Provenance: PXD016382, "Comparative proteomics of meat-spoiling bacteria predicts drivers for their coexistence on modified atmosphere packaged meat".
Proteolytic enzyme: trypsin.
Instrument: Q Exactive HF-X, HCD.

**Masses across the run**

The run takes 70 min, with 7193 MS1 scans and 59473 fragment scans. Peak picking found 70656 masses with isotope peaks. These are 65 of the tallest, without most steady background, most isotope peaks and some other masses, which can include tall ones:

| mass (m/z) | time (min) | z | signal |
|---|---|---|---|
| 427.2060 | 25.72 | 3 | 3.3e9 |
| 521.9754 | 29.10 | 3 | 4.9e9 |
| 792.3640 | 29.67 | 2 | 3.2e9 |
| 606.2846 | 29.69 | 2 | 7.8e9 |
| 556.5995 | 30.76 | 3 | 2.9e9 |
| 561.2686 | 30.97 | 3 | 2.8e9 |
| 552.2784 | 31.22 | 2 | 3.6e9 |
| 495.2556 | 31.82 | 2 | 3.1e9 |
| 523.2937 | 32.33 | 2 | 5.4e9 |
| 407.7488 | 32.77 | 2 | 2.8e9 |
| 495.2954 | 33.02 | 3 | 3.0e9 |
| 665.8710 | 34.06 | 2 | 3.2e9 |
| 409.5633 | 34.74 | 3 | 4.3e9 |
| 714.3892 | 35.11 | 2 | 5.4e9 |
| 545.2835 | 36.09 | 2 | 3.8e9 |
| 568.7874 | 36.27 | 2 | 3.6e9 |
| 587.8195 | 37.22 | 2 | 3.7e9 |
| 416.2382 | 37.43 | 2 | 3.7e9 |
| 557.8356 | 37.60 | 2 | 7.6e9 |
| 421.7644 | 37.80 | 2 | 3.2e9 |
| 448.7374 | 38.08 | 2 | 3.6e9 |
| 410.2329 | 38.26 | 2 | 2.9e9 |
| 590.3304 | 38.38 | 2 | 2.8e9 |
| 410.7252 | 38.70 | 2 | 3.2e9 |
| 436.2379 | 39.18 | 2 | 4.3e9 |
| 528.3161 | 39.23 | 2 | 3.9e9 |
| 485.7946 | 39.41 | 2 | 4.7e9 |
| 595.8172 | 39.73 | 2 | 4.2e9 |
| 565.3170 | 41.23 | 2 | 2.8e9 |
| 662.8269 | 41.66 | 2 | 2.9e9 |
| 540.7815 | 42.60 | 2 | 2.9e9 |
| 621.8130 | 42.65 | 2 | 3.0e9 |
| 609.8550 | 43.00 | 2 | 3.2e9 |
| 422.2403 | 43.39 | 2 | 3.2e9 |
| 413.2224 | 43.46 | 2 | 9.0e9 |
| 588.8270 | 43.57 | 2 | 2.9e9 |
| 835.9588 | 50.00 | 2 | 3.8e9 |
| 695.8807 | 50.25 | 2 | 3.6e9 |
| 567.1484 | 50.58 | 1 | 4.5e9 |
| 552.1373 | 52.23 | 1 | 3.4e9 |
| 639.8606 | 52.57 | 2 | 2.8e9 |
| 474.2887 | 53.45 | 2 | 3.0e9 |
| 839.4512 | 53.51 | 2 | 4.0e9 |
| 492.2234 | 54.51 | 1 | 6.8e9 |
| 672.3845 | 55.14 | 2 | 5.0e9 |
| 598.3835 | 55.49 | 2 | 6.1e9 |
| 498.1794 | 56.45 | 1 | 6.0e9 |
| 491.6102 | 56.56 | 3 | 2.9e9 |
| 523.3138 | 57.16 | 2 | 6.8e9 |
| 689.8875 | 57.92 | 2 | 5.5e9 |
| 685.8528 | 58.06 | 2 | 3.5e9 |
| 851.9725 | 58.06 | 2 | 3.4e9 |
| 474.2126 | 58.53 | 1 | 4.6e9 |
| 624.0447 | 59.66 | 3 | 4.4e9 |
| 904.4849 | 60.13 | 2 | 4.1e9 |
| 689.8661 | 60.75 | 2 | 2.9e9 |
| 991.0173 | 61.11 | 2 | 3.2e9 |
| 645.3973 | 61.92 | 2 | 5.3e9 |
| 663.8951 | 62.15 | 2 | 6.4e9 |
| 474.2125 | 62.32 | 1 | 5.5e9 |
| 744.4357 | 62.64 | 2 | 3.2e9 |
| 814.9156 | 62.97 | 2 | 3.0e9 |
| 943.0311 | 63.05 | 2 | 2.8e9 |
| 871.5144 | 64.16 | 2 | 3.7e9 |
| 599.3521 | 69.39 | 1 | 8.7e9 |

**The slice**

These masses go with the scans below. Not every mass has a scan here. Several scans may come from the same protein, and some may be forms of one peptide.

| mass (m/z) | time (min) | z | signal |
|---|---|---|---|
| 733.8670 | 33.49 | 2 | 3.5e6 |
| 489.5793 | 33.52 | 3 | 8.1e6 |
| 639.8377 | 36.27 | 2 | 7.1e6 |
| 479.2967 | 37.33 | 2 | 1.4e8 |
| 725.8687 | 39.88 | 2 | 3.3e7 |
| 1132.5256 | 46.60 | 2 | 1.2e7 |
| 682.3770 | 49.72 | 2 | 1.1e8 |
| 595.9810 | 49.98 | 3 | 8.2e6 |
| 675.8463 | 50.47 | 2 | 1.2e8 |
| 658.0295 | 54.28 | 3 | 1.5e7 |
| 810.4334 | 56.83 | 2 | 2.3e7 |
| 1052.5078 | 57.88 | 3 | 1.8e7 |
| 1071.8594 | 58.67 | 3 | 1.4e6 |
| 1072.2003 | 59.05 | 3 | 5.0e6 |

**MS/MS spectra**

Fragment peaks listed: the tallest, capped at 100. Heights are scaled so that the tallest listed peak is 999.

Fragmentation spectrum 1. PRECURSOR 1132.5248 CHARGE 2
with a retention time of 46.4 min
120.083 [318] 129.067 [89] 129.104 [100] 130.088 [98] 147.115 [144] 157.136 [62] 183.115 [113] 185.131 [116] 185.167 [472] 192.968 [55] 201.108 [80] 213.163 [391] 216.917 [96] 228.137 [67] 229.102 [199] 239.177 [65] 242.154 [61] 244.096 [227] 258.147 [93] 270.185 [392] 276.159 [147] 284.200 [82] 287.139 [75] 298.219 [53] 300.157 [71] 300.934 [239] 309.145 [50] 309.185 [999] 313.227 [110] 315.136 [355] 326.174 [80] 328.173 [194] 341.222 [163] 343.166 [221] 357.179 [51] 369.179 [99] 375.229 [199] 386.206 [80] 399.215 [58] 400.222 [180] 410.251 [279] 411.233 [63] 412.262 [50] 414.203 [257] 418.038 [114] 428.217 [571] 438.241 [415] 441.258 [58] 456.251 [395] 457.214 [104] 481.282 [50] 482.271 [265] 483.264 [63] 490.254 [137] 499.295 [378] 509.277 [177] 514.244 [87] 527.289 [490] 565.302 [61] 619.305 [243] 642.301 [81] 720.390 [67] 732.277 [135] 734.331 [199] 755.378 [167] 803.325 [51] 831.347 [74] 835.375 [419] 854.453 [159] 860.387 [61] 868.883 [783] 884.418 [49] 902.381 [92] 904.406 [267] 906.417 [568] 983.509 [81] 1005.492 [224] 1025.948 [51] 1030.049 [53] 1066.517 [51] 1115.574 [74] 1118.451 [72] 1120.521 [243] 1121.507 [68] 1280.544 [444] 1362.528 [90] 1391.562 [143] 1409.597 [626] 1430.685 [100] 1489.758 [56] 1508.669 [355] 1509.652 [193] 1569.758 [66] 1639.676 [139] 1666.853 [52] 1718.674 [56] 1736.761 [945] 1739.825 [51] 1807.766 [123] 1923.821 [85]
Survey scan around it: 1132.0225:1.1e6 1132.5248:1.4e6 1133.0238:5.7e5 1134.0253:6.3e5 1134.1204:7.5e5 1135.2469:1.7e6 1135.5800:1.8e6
Fragment assignments: 147.115 is y1, 276.159 is y2, 375.229 is y3, 490.254 is y4, 619.305 is y5, 734.331 is y6, 835.375 is y7, 906.417 is y8, 1005.492 is y9, 1120.521 is y10, 1280.544 is y11, 1409.597 is y12, 1508.669 is y13, 1639.676 is y14, 1736.761 is y15, 868.883 is y15 2+, 1807.766 is y16, 904.406 is y16 2+, 1025.948 is y19 2+, 213.163 is b2, 270.185 is b3, 341.222 is b4, 456.251 is b5, 527.289 is b6, 755.378 is b8, 854.453 is b9, 983.509 is b10, 129.104 is y1-H2O, 130.088 is y1-NH3, 258.147 is y2-H2O, 1391.562 is y12-H2O, 438.241 is b5-H2O, 509.277 is b6-H2O, 185.167 is a2, 313.227 is a4, 499.295 is a6, 129.067 is internal GA, 201.108 is internal PM-CO, 228.137 is internal VGA, 229.102 is internal PM, 244.096 is internal GAD, 315.136 is internal GADA, 328.173 is internal PMV, 343.166 is internal VGAD, 732.277 is internal PMVEC[+57.0215]D
Top hit: LVGADAPMVEC[+57.0215]DVATDEDVEK selected as M+1
Certainty: confident
Protein: Enoyl-[acyl-carrier-protein] reductase [NADH] (fabI, A0A2R7ZUC7)

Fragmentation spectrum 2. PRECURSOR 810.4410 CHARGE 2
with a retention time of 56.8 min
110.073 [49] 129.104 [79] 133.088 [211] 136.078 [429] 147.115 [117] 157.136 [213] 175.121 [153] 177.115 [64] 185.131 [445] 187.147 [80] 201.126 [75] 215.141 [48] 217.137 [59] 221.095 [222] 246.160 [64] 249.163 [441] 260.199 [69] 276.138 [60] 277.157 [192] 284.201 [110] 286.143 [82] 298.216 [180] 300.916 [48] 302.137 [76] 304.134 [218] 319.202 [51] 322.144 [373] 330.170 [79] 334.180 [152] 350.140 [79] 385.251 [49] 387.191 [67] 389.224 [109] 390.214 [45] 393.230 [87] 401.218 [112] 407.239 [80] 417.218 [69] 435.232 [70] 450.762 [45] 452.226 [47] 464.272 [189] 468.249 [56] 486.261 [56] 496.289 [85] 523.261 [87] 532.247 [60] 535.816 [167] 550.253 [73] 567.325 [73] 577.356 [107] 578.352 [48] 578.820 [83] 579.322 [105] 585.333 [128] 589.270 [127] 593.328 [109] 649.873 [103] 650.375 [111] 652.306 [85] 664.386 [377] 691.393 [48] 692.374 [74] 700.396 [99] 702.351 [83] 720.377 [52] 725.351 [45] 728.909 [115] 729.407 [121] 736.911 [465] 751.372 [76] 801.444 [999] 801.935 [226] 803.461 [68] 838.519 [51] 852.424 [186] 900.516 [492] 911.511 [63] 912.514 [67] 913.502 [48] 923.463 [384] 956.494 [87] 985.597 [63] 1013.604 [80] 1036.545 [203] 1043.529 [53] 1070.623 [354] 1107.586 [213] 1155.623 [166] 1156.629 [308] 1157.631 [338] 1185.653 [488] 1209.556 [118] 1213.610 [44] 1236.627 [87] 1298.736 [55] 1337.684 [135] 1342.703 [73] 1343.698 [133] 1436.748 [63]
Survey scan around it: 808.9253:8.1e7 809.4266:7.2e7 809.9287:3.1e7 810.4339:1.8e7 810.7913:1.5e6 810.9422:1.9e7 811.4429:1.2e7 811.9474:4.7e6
Fragment assignments: 175.121 is y1, 246.160 is y2, 393.230 is y3, 464.272 is y4, 577.356 is y5, 664.386 is y6, 801.444 is y7, 900.516 is y8, 450.762 is y8 2+, 1013.604 is y9, 1070.623 is y10, 535.816 is y10 2+, 1185.653 is y11, 593.328 is y11 2+, 1298.736 is y12, 649.873 is y12 2+, 700.396 is y13 2+, 728.909 is y14 2+, 221.095 is b2, 322.144 is b3, 435.232 is b4, 550.253 is b5, 956.494 is b9, 1043.529 is b10, 691.393 is y13-H2O 2+, 304.134 is b3-H2O, 417.218 is b4-H2O, 532.247 is b5-H2O, 589.270 is b6-H2O, 702.351 is b7-H2O, 801.935 is p-NH3 2+, 157.136 is internal IA-CO, 185.131 is internal IA, 187.147 is internal TI-CO, 201.126 is internal SI, 215.141 is internal TI, 286.143 is internal IDG, 330.170 is internal TID, 387.191 is internal GTID, 110.073 is imm(H), 136.078 is imm(Y), 650.375 is y12 2+ isotope, 729.407 is y14 2+ isotope
Top hit: YGTIDGLVHSIAFAR
Certainty: confident
Protein: Enoyl-[acyl-carrier-protein] reductase [NADH] (fabI, A0A2R7ZUC7)

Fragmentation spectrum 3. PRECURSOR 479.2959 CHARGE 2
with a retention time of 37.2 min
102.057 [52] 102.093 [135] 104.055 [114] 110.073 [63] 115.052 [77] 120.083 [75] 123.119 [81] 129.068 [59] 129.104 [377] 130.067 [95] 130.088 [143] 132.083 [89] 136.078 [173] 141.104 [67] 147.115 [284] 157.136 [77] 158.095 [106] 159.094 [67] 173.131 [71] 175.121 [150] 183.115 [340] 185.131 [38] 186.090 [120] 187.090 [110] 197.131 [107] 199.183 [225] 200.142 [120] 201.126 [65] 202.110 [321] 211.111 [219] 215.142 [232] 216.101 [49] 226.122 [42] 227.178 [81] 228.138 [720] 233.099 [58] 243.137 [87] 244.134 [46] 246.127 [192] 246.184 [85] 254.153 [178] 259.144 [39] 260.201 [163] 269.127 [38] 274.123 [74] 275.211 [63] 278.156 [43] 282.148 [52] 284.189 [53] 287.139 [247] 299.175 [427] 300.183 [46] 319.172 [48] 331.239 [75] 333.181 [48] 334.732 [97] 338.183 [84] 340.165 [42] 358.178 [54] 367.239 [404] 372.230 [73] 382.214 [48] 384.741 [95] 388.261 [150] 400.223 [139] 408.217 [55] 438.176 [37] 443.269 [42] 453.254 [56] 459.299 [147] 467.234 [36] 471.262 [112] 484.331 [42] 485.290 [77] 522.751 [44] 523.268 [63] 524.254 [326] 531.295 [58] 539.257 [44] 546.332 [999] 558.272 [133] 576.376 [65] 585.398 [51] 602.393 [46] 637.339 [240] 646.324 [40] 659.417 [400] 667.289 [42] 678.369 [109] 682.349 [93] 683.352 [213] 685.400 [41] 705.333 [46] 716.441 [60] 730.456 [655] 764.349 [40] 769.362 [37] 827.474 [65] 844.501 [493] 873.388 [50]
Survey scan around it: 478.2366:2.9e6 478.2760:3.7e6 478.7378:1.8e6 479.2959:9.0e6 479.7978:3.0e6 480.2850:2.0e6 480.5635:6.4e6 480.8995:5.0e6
Fragment assignments: 147.115 is y1, 260.201 is y2, 331.239 is y3, 388.261 is y4, 459.299 is y5, 546.332 is y6, 659.417 is y7, 730.456 is y8, 844.501 is y9, 228.138 is b2, 299.175 is b3, 129.104 is y1-H2O, 130.088 is y1-NH3, 827.474 is y9-NH3, 211.111 is b2-NH3, 282.148 is b3-NH3, 200.142 is a2, 216.101 is internal SAG, 287.139 is internal SAGA
Top hit: INAISAGAIK
Certainty: confident
Protein: Enoyl-[acyl-carrier-protein] reductase [NADH] (fabI, A0A2R7ZUC7)

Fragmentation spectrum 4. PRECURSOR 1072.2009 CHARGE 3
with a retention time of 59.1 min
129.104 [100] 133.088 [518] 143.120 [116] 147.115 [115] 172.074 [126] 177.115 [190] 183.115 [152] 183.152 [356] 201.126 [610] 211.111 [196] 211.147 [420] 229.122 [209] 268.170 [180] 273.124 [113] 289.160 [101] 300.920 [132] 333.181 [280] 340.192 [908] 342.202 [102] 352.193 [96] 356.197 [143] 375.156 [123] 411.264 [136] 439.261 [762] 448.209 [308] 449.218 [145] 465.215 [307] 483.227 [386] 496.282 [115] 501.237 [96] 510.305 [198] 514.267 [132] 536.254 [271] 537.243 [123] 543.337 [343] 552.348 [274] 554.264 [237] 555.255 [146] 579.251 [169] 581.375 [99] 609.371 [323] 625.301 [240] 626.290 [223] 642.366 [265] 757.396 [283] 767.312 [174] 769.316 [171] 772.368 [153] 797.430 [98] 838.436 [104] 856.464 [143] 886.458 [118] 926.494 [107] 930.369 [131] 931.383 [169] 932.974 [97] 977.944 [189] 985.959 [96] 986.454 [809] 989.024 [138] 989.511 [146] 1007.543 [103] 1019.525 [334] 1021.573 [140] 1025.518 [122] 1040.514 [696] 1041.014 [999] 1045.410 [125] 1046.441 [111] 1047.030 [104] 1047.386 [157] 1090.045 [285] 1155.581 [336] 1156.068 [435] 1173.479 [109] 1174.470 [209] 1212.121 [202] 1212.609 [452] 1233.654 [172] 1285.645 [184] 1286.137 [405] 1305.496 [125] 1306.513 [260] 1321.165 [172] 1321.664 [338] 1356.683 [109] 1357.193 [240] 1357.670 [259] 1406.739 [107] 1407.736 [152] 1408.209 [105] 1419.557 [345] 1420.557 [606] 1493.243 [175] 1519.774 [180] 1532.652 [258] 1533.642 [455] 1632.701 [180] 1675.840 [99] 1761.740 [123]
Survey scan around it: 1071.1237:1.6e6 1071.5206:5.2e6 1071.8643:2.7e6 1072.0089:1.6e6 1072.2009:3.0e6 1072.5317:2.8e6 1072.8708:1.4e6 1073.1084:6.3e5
Fragment assignments: 356.197 is y3, 514.267 is y5, 642.366 is y6, 757.396 is y7, 856.464 is y8, 1019.525 is y9, 1233.654 is y11, 1519.774 is y14, 1675.840 is y16, 838.436 is y16 2+, 1090.045 is y21 2+, 1285.645 is y24 2+, 1321.165 is y25 2+, 1356.683 is y26 2+, 229.122 is b2, 501.237 is b5, 211.111 is b2-H2O, 483.227 is b5-H2O, 554.264 is b6-H2O, 625.301 is b7-H2O, 626.290 is b7-NH3, 772.368 is b8-H2O, 201.126 is a2, 273.124 is internal GNT, 1286.137 is y24 2+ isotope, 1321.664 is y25 2+ isotope, 1357.193 is y26 2+ isotope
Top hit: EVGNTAAFLMSDLSTGVNGDTIYVDKGTHLS selected as M+2
Certainty: probable
Protein: Enoyl-[acyl-carrier-protein] reductase [NADH] (fabI, A0A2R7ZUC7)

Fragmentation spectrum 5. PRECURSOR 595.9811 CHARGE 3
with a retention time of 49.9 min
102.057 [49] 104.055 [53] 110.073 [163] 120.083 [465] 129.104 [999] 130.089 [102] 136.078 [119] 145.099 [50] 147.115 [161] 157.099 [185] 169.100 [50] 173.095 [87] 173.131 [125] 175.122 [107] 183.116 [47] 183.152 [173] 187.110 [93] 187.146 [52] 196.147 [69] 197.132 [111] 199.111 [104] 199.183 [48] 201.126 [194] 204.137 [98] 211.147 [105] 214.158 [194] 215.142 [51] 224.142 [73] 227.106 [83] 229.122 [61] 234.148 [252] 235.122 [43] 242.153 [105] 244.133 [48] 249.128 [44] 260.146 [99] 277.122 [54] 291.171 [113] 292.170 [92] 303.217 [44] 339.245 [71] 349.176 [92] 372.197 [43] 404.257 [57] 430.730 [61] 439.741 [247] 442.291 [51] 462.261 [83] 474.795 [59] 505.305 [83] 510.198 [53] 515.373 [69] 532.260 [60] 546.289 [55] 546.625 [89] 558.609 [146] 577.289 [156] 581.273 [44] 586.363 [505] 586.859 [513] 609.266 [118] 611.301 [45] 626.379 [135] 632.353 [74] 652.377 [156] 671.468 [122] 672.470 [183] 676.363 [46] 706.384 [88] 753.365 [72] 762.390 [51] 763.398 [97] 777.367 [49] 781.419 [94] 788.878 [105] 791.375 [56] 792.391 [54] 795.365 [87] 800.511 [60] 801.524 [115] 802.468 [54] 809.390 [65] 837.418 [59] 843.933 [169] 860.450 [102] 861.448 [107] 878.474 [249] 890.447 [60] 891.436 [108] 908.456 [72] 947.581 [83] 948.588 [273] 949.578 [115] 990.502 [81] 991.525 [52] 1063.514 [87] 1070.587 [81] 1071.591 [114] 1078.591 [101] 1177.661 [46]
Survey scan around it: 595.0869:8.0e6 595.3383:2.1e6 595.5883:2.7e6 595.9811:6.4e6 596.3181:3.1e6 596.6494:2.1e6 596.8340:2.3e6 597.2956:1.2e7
Fragment assignments: 147.115 is y1, 204.137 is y2, 291.171 is y3, 404.257 is y4, 505.305 is y5, 652.377 is y6, 781.419 is y7, 878.474 is y8, 439.741 is y8 2+, 1078.591 is y10, 1177.661 is y11, 843.933 is y16 2+, 157.099 is b2, 609.266 is b6, 908.456 is b9, 130.089 is y1-NH3, 187.110 is y2-NH3, 861.448 is y8-NH3, 777.367 is b8-H2O, 890.447 is b9-H2O, 129.104 is a2, 581.273 is a6, 102.057 is imm(E), 110.073 is imm(H), 120.083 is imm(F)
Top hit: VGEEGHVSLPEFTLSGK
Certainty: confident
Protein: Bifunctional lysylphosphatidylglycerol flippase/synthetase MprF (mprF, A0AAW8R8W7)

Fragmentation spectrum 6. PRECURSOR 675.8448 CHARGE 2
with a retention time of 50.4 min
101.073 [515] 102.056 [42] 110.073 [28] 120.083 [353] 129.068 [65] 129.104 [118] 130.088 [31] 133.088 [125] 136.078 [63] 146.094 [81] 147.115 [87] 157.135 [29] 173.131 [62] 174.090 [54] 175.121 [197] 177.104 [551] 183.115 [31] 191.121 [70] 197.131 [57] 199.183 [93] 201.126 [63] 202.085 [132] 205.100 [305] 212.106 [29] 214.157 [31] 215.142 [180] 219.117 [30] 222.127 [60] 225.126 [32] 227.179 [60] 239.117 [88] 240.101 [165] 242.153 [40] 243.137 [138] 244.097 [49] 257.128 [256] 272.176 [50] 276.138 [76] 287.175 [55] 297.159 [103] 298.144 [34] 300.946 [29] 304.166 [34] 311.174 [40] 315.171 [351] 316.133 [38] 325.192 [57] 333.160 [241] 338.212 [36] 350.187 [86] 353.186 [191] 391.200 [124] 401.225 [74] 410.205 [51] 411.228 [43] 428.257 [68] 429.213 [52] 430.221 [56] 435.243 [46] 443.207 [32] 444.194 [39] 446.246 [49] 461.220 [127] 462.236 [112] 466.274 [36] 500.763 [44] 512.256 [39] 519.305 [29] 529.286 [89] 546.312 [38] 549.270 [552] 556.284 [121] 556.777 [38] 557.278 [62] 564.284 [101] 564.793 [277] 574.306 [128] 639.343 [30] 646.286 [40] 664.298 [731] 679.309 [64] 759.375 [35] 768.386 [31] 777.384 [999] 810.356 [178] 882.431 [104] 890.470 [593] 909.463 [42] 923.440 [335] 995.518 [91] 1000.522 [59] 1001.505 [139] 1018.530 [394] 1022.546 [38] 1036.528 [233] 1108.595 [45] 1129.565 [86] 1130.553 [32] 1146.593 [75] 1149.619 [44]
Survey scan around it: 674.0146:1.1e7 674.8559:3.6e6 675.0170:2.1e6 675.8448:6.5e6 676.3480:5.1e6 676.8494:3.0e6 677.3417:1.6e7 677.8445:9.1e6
Fragment assignments: 175.121 is y1, 304.166 is y2, 391.200 is y3, 462.236 is y4, 549.270 is y5, 664.298 is y6, 777.384 is y7, 890.470 is y8, 1018.530 is y9, 1146.593 is y10, 205.100 is b2, 333.160 is b3, 461.220 is b4, 574.306 is b5, 646.286 is y6-H2O, 759.375 is y7-H2O, 1000.522 is y9-H2O, 1001.505 is y9-NH3, 500.763 is y9-H2O 2+, 1129.565 is y10-NH3, 564.793 is y10-H2O 2+, 316.133 is b3-NH3, 443.207 is b4-H2O, 444.194 is b4-NH3, 557.278 is b5-NH3, 177.104 is a2, 546.312 is a5, 199.183 is internal LL-CO, 214.157 is internal QL-CO, 227.179 is internal LL, 242.153 is internal QL, 257.128 is internal QQ, 276.138 is internal FQ, 101.073 is imm(Q), 102.056 is imm(E), 120.083 is imm(F)
Top hit: GFQQLLDSASER
Certainty: confident
Protein: Enoyl-[acyl-carrier-protein] reductase [NADH] (fabI, A0A2R7ZUC7)

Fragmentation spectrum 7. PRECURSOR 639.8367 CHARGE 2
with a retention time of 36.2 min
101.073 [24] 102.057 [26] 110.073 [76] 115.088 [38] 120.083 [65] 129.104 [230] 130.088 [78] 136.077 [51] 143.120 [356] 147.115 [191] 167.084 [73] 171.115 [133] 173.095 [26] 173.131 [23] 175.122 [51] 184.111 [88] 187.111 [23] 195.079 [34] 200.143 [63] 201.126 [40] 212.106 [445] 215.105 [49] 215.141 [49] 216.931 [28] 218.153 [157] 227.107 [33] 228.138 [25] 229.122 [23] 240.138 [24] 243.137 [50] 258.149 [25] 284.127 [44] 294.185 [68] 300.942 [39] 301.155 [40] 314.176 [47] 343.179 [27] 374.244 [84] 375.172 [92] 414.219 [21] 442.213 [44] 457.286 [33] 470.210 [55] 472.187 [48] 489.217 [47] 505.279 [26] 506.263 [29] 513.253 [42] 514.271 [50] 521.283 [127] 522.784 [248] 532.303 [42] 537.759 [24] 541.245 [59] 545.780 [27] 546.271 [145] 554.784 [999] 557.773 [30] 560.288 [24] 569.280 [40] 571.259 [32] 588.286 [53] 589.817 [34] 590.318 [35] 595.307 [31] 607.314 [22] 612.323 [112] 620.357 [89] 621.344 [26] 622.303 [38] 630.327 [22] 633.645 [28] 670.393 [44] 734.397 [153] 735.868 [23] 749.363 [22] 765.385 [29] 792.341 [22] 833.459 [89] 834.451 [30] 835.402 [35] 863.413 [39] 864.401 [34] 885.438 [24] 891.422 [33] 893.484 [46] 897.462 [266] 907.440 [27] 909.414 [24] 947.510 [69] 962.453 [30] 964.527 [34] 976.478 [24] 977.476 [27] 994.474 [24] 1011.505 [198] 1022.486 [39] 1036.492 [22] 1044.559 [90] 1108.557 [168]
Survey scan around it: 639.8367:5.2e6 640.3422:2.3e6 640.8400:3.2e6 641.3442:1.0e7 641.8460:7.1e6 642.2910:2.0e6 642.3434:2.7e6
Fragment assignments: 147.115 is y1, 218.153 is y2, 374.244 is y4, 521.283 is y5, 620.357 is y6, 734.397 is y7, 897.462 is y8, 1011.505 is y9, 1108.557 is y10, 554.784 is y10 2+, 171.115 is b2, 962.453 is b9, 129.104 is y1-H2O, 130.088 is y1-NH3, 200.143 is y2-H2O, 201.126 is y2-NH3, 457.286 is y5-CH4SO, 670.393 is y7-CH4SO, 833.459 is y8-CH4SO, 947.510 is y9-CH4SO, 994.474 is y9-NH3, 1044.559 is y10-CH4SO, 522.784 is y10-CH4SO 2+, 546.271 is y10-NH3 2+, 143.120 is a2, 184.111 is internal PN-CO, 212.106 is internal PN, 228.138 is internal GVA, 375.172 is internal PNY, 489.217 is internal PNYN, 588.286 is internal PNYNV, 136.077 is imm(Y)
Top hit: AVPNYNVM[+15.9949]GVAK
Certainty: confident
Protein: Enoyl-[acyl-carrier-protein] reductase [NADH] (fabI, A0A2R7ZUC7)

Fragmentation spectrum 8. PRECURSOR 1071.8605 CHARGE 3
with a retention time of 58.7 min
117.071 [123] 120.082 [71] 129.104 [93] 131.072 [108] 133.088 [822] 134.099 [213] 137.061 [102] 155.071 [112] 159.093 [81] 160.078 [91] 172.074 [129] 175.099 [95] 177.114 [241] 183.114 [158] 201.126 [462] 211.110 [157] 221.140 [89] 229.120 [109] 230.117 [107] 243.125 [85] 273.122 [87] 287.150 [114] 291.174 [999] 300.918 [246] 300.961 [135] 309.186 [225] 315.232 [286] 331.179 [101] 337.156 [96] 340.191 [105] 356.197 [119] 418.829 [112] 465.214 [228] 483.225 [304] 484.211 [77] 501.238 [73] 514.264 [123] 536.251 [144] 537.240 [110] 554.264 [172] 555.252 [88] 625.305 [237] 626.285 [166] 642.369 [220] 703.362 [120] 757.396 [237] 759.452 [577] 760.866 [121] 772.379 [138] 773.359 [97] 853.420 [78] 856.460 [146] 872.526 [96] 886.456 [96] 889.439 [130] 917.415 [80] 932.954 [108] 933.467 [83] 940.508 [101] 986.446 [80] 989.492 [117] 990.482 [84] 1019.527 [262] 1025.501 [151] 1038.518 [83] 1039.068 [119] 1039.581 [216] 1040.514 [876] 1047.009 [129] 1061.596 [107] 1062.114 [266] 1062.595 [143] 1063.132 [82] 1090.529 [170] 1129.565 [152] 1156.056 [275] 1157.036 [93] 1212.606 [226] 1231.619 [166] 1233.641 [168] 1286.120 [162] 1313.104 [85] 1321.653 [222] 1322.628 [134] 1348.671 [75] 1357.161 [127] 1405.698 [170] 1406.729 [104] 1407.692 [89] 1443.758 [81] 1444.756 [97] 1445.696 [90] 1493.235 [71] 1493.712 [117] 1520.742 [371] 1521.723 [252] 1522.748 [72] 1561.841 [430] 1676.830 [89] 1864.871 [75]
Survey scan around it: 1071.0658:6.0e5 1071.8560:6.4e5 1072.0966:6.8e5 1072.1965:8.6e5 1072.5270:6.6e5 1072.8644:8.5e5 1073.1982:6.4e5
Fragment assignments: 356.197 is y3, 514.264 is y5, 642.369 is y6, 757.396 is y7, 856.460 is y8, 1019.527 is y9, 1233.641 is y11, 1348.671 is y12, 1405.698 is y13, 703.362 is y13 2+, 1520.742 is y14, 760.866 is y14 2+, 1676.830 is y16, 889.439 is y17 2+, 1864.871 is y18, 932.954 is y18 2+, 989.492 is y19 2+, 1047.009 is y20 2+, 1090.529 is y21 2+, 1156.056 is y22 2+, 1212.606 is y23 2+, 1286.120 is y24 2+, 1321.653 is y25 2+, 1357.161 is y26 2+, 1407.692 is y27 2+, 1493.235 is y29 2+, 229.120 is b2, 501.238 is b5, 1038.518 is y20-NH3 2+, 1313.104 is y25-NH3 2+, 211.110 is b2-H2O, 483.225 is b5-H2O, 484.211 is b5-NH3, 554.264 is b6-H2O, 555.252 is b6-NH3, 625.305 is b7-H2O, 626.285 is b7-NH3, 772.379 is b8-H2O, 773.359 is b8-NH3, 886.456 is b9-NH3, 201.126 is a2, 273.122 is internal GNT, 120.082 is imm(F)
Top hit: EVGNTAAFLMSDLSTGVN[+0.9840]GDTIYVDKGTHLS
Certainty: confident
Protein: Enoyl-[acyl-carrier-protein] reductase [NADH] (fabI, A0A2R7ZUC7)

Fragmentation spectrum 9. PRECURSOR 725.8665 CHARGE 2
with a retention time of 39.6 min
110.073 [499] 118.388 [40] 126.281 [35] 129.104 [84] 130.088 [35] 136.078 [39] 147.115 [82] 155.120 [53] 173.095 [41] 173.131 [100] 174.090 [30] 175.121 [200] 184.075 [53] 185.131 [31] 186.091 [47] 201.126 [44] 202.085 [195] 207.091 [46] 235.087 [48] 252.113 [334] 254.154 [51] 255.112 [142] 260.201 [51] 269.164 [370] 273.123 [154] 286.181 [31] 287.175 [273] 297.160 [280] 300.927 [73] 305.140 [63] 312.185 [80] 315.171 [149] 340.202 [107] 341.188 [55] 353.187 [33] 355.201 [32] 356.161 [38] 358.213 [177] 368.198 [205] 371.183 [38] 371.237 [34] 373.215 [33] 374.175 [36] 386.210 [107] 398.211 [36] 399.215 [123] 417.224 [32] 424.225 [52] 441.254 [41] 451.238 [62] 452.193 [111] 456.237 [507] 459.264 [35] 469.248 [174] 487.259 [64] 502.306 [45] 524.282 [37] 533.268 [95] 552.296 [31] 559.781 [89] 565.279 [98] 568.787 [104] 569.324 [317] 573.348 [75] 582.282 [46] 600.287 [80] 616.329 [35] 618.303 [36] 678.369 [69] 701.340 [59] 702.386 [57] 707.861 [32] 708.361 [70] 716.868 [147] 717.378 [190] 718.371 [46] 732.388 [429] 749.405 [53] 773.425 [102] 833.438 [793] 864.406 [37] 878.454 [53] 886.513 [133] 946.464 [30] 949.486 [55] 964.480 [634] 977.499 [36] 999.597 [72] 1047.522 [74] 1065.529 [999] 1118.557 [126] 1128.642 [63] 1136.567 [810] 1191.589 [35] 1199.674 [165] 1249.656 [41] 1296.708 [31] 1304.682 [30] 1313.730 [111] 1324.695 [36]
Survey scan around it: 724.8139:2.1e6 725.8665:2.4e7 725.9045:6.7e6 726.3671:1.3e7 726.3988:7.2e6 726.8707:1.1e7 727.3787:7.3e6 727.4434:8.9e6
Fragment assignments: 175.121 is y1, 312.185 is y2, 399.215 is y3, 456.237 is y4, 569.324 is y5, 732.388 is y6, 833.438 is y7, 417.224 is y7 2+, 964.480 is y8, 1065.529 is y9, 533.268 is y9 2+, 1136.567 is y10, 568.787 is y10 2+, 1249.656 is y11, 202.085 is b3, 315.171 is b4, 386.210 is b5, 487.259 is b6, 618.303 is b7, 552.296 is y5-NH3, 946.464 is y8-H2O, 1047.522 is y9-H2O, 1118.557 is y10-H2O, 559.781 is y10-H2O 2+, 616.329 is y11-H2O 2+, 184.075 is b3-H2O, 297.160 is b4-H2O, 368.198 is b5-H2O, 469.248 is b6-H2O, 600.287 is b7-H2O, 701.340 is b8-H2O, 864.406 is b9-H2O, 174.090 is a3, 287.175 is a4, 358.213 is a5, 459.264 is a6, 716.868 is p-H2O 2+, 173.095 is internal AT, 173.131 is internal SI-CO, 185.131 is internal IA, 201.126 is internal SI, 286.181 is internal IAT, 373.215 is internal SIAT, 110.073 is imm(H), 136.078 is imm(Y)
Top hit: GGSIATMTYIGSHR
Certainty: confident
Protein: Enoyl-[acyl-carrier-protein] reductase [NADH] (fabI, A0A2R7ZUC7)
Probable co-eluting peptide: HNAEILAEANQLK (2+), giving 147.115 is y1, 252.113 is b2, 260.201 is y2, 452.193 is b4, 502.306 is y4, 565.279 is b5, 678.369 is b6, 702.386 is y6, 749.405 is b7, 773.425 is y7, 878.454 is b8, 886.513 is y8, 949.486 is b9, 999.597 is y9, 1128.642 is y10, 1191.589 is b11, 1199.674 is y11, 1304.682 is b12, 1313.730 is y12

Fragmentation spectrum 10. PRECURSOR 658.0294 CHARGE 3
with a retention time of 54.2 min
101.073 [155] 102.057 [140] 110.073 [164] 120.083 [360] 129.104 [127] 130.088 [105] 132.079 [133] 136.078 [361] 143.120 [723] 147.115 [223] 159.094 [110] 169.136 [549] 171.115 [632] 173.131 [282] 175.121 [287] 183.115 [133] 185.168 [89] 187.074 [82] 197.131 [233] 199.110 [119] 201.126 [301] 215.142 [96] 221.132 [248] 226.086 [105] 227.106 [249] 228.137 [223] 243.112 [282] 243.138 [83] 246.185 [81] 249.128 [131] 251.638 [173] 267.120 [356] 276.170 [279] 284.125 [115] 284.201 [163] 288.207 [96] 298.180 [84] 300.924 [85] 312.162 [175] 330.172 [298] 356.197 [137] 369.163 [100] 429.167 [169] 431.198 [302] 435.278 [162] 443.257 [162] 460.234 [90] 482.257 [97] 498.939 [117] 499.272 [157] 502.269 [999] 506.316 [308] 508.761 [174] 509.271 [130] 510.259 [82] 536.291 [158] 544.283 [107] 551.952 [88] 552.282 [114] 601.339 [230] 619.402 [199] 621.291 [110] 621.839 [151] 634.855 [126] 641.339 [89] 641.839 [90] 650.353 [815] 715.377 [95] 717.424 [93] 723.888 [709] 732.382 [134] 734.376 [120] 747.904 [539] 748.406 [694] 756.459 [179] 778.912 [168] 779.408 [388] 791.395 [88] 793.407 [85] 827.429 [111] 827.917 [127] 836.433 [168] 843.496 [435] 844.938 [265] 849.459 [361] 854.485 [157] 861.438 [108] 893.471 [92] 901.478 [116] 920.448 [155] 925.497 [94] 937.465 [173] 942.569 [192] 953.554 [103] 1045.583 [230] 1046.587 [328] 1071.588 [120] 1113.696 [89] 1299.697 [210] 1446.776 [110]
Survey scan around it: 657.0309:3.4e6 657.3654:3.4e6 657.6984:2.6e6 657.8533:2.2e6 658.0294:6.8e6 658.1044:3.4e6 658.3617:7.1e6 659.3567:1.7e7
Fragment assignments: 175.121 is y1, 288.207 is y2, 435.278 is y3, 506.316 is y4, 619.402 is y5, 756.459 is y6, 843.496 is y7, 942.569 is y8, 621.839 is y11 2+, 1299.697 is y12, 650.353 is y12 2+, 1446.776 is y13, 723.888 is y13 2+, 844.938 is y15 2+, 901.478 is y16 2+, 171.115 is b2, 284.201 is b3, 641.339 is y12-H2O 2+, 641.839 is y12-NH3 2+, 715.377 is y13-NH3 2+, 778.912 is y14-H2O 2+, 779.408 is y14-NH3 2+, 836.433 is y15-NH3 2+, 143.120 is a2, 356.197 is internal INQ, 101.073 is imm(Q), 102.057 is imm(E), 110.073 is imm(H), 120.083 is imm(F)
Top hit: AVINQFGGNEVSHLAFLR
Certainty: confident
Protein: Bifunctional lysylphosphatidylglycerol flippase/synthetase MprF (mprF, A0AAW8R8W7)

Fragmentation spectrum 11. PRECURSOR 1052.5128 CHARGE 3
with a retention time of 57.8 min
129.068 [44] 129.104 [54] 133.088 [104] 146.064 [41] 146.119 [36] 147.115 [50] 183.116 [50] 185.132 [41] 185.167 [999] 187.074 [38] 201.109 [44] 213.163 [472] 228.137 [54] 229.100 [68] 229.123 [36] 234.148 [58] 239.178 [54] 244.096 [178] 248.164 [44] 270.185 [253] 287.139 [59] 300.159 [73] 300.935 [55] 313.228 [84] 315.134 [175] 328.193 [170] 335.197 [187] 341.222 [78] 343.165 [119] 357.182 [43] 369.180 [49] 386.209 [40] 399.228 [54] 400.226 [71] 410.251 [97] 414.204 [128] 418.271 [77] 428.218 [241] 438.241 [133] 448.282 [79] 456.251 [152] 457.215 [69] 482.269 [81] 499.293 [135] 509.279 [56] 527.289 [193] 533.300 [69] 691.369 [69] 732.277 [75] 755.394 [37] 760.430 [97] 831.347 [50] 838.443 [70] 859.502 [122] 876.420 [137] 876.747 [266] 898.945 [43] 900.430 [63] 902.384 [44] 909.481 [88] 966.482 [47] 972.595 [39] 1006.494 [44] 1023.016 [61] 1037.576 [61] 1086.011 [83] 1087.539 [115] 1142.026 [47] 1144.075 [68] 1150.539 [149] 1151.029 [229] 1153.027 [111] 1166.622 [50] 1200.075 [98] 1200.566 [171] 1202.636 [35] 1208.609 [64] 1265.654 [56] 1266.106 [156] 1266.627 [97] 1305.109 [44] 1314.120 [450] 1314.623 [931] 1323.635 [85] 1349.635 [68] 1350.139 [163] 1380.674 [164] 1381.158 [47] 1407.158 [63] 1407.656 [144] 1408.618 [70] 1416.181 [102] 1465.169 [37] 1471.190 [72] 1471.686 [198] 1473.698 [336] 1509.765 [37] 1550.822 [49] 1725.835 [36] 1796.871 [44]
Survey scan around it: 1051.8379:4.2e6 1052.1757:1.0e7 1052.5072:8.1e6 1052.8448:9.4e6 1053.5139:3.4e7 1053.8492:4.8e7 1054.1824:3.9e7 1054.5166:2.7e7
Fragment assignments: 147.115 is y1, 248.164 is y2, 335.197 is y3, 448.282 is y4, 691.369 is y6, 838.443 is y7, 909.481 is y8, 1037.576 is y9, 1166.622 is y10, 1509.765 is y13, 1725.835 is y15, 1796.871 is y16, 898.945 is y16 2+, 1086.011 is y19 2+, 1150.539 is y20 2+, 1200.075 is y21 2+, 1314.120 is y23 2+, 1349.635 is y24 2+, 1407.158 is y25 2+, 1471.190 is y27 2+, 213.163 is b2, 270.185 is b3, 341.222 is b4, 456.251 is b5, 527.289 is b6, 755.394 is b8, 129.104 is y1-H2O, 1142.026 is y20-NH3 2+, 1305.109 is y23-H2O 2+, 438.241 is b5-H2O, 509.279 is b6-H2O, 185.167 is a2, 313.228 is a4, 499.293 is a6, 228.137 is internal VGA, 244.096 is internal GAD, 315.134 is internal GADA, 343.165 is internal VGAD, 357.182 is internal NEI, 457.215 is internal PMVE, 732.277 is internal PMVEC[+57.0215]D, 1200.566 is y21 2+ isotope, 1314.623 is y23 2+ isotope, 1350.139 is y24 2+ isotope, 1407.656 is y25 2+ isotope, 1471.686 is y27 2+ isotope
Top hit: LVGADAPMVEC[+57.0215]DVATDEDVEKAFNEISTK selected as M+2
Certainty: confident
Protein: Enoyl-[acyl-carrier-protein] reductase [NADH] (fabI, A0A2R7ZUC7)

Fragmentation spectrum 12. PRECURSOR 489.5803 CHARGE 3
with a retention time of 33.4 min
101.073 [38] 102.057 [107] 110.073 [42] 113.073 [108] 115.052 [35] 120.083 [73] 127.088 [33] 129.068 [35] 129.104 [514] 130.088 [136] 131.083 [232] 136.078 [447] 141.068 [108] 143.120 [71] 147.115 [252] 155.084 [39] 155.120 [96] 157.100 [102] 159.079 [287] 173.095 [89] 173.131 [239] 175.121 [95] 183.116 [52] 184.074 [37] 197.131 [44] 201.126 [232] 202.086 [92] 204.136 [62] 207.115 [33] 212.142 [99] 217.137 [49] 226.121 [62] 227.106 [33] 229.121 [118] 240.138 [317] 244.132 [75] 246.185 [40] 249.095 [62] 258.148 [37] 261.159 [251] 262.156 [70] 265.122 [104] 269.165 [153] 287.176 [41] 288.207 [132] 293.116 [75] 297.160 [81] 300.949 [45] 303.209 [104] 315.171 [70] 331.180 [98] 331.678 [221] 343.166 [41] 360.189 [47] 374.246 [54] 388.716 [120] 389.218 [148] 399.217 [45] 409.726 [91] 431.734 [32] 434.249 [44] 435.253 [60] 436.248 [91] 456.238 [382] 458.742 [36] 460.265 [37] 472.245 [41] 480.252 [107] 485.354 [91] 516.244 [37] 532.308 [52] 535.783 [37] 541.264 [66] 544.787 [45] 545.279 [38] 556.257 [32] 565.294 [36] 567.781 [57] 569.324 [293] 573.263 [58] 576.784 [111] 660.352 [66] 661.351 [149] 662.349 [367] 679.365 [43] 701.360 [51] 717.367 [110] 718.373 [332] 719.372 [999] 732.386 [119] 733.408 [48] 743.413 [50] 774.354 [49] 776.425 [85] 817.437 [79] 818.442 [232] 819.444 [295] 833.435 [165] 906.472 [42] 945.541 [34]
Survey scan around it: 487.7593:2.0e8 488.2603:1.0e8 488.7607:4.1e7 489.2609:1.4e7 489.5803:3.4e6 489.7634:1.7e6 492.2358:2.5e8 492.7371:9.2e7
Against scan 9, the neutral mass is about 16.00 Da heavier. Recurring here: that scan's b3, b4, y1, y3, y4, y5, y6 and y7. Moved by the same mass, divided by the ion's charge: that scan's y9 2+ to 541.264, y10 2+ to 576.784.
Fragment assignments: 175.121 is y1, 399.217 is y3, 456.238 is y4, 569.324 is y5, 732.386 is y6, 833.435 is y7, 541.264 is y9 2+, 576.784 is y10 2+, 115.052 is b2, 202.086 is b3, 315.171 is b4, 544.787 is y10-CH4SO 2+, 567.781 is y10-H2O 2+, 184.074 is b3-H2O, 297.160 is b4-H2O, 287.176 is a4, 110.073 is imm(H), 136.078 is imm(Y)
Top hit: GGSIATM[+15.9949]TYIGSHR
Certainty: confident
Protein: Enoyl-[acyl-carrier-protein] reductase [NADH] (fabI, A0A2R7ZUC7)

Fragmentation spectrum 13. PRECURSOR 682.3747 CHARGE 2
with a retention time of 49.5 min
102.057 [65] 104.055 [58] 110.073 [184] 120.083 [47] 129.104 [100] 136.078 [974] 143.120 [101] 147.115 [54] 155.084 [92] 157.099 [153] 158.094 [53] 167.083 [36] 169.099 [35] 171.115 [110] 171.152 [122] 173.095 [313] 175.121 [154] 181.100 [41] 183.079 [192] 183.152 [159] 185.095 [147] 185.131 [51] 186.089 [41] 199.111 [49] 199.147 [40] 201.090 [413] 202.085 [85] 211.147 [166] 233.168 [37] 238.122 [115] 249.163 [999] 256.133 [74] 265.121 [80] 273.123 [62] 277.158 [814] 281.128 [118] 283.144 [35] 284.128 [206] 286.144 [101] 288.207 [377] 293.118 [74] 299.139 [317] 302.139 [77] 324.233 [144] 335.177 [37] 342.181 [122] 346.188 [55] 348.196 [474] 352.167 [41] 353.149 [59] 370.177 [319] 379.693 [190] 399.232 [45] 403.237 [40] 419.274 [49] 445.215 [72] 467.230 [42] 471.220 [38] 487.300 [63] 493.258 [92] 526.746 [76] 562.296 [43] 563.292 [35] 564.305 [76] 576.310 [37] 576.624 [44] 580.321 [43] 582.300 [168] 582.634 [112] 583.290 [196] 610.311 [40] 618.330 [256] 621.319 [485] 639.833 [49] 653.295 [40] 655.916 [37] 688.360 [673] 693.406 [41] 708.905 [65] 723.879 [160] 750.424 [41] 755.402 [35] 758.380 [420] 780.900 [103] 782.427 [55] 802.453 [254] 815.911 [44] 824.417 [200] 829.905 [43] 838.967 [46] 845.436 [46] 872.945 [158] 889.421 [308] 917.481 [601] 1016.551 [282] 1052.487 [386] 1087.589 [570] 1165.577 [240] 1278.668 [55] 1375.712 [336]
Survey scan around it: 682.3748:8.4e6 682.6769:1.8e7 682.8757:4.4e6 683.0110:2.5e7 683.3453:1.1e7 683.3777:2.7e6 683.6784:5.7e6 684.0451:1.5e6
Fragment assignments: 175.121 is y1, 288.207 is y2, 403.237 is y3, 618.330 is y5, 802.453 is y7, 917.481 is y8, 1016.551 is y9, 1087.589 is y10, 277.158 is b2, 348.196 is b3, 562.296 is b5, 158.094 is y1-NH3, 249.163 is a2, 286.144 is internal AVD, 399.232 is internal LAVD, 136.078 is imm(Y)
Top hit: YLAVDLASQDIR
Certainty: confident
Protein: Enoyl-[acyl-carrier-protein] reductase [NADH] (fabI, A0A2R7ZUC7)
Probable co-eluting peptide: EATPSNAPILYMHGAFGNR (3+), giving 201.090 is b2, 302.139 is b3, 346.188 is y3, 493.258 is y4, 621.319 is y6, 758.380 is y7, 889.421 is y8, 1052.487 is y9, 1165.577 is y10, 1375.712 is y12

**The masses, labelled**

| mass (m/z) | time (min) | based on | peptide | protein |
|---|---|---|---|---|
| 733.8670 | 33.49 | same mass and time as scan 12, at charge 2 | GGSIATM[+15.9949]TYIGSHR | fabI |
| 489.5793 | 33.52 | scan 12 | GGSIATM[+15.9949]TYIGSHR | fabI |
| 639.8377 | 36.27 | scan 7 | AVPNYNVM[+15.9949]GVAK | fabI |
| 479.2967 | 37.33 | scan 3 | INAISAGAIK | fabI |
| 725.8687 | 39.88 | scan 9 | GGSIATMTYIGSHR | fabI |
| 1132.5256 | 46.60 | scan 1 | LVGADAPMVEC[+57.0215]DVATDEDVEK selected as M+1 | fabI |
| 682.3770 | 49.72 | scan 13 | YLAVDLASQDIR | fabI |
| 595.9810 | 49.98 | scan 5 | VGEEGHVSLPEFTLSGK | mprF |
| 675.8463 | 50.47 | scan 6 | GFQQLLDSASER | fabI |
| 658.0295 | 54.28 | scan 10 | AVINQFGGNEVSHLAFLR | mprF |
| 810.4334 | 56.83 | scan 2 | YGTIDGLVHSIAFAR | fabI |
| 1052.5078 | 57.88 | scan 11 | LVGADAPMVEC[+57.0215]DVATDEDVEKAFNEISTK selected as M+2 | fabI |
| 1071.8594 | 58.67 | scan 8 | EVGNTAAFLMSDLSTGVN[+0.9840]GDTIYVDKGTHLS | fabI |
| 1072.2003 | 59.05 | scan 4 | EVGNTAAFLMSDLSTGVNGDTIYVDKGTHLS selected as M+2 | fabI |

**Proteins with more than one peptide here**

- Scans 1, 2, 3, 4, 6, 7, 8, 9, 11, 12 and 13: 9 peptides of Enoyl-[acyl-carrier-protein] reductase [NADH] (fabI, A0A2R7ZUC7). These scans cover residues 52-95, 136-161, 170-191, 200-211 and 222-252 of its 252 residues.
- Scans 5 and 10: 2 peptides of Bifunctional lysylphosphatidylglycerol flippase/synthetase MprF (mprF, A0AAW8R8W7). These scans cover residues 530-547 and 624-640 of its 849 residues.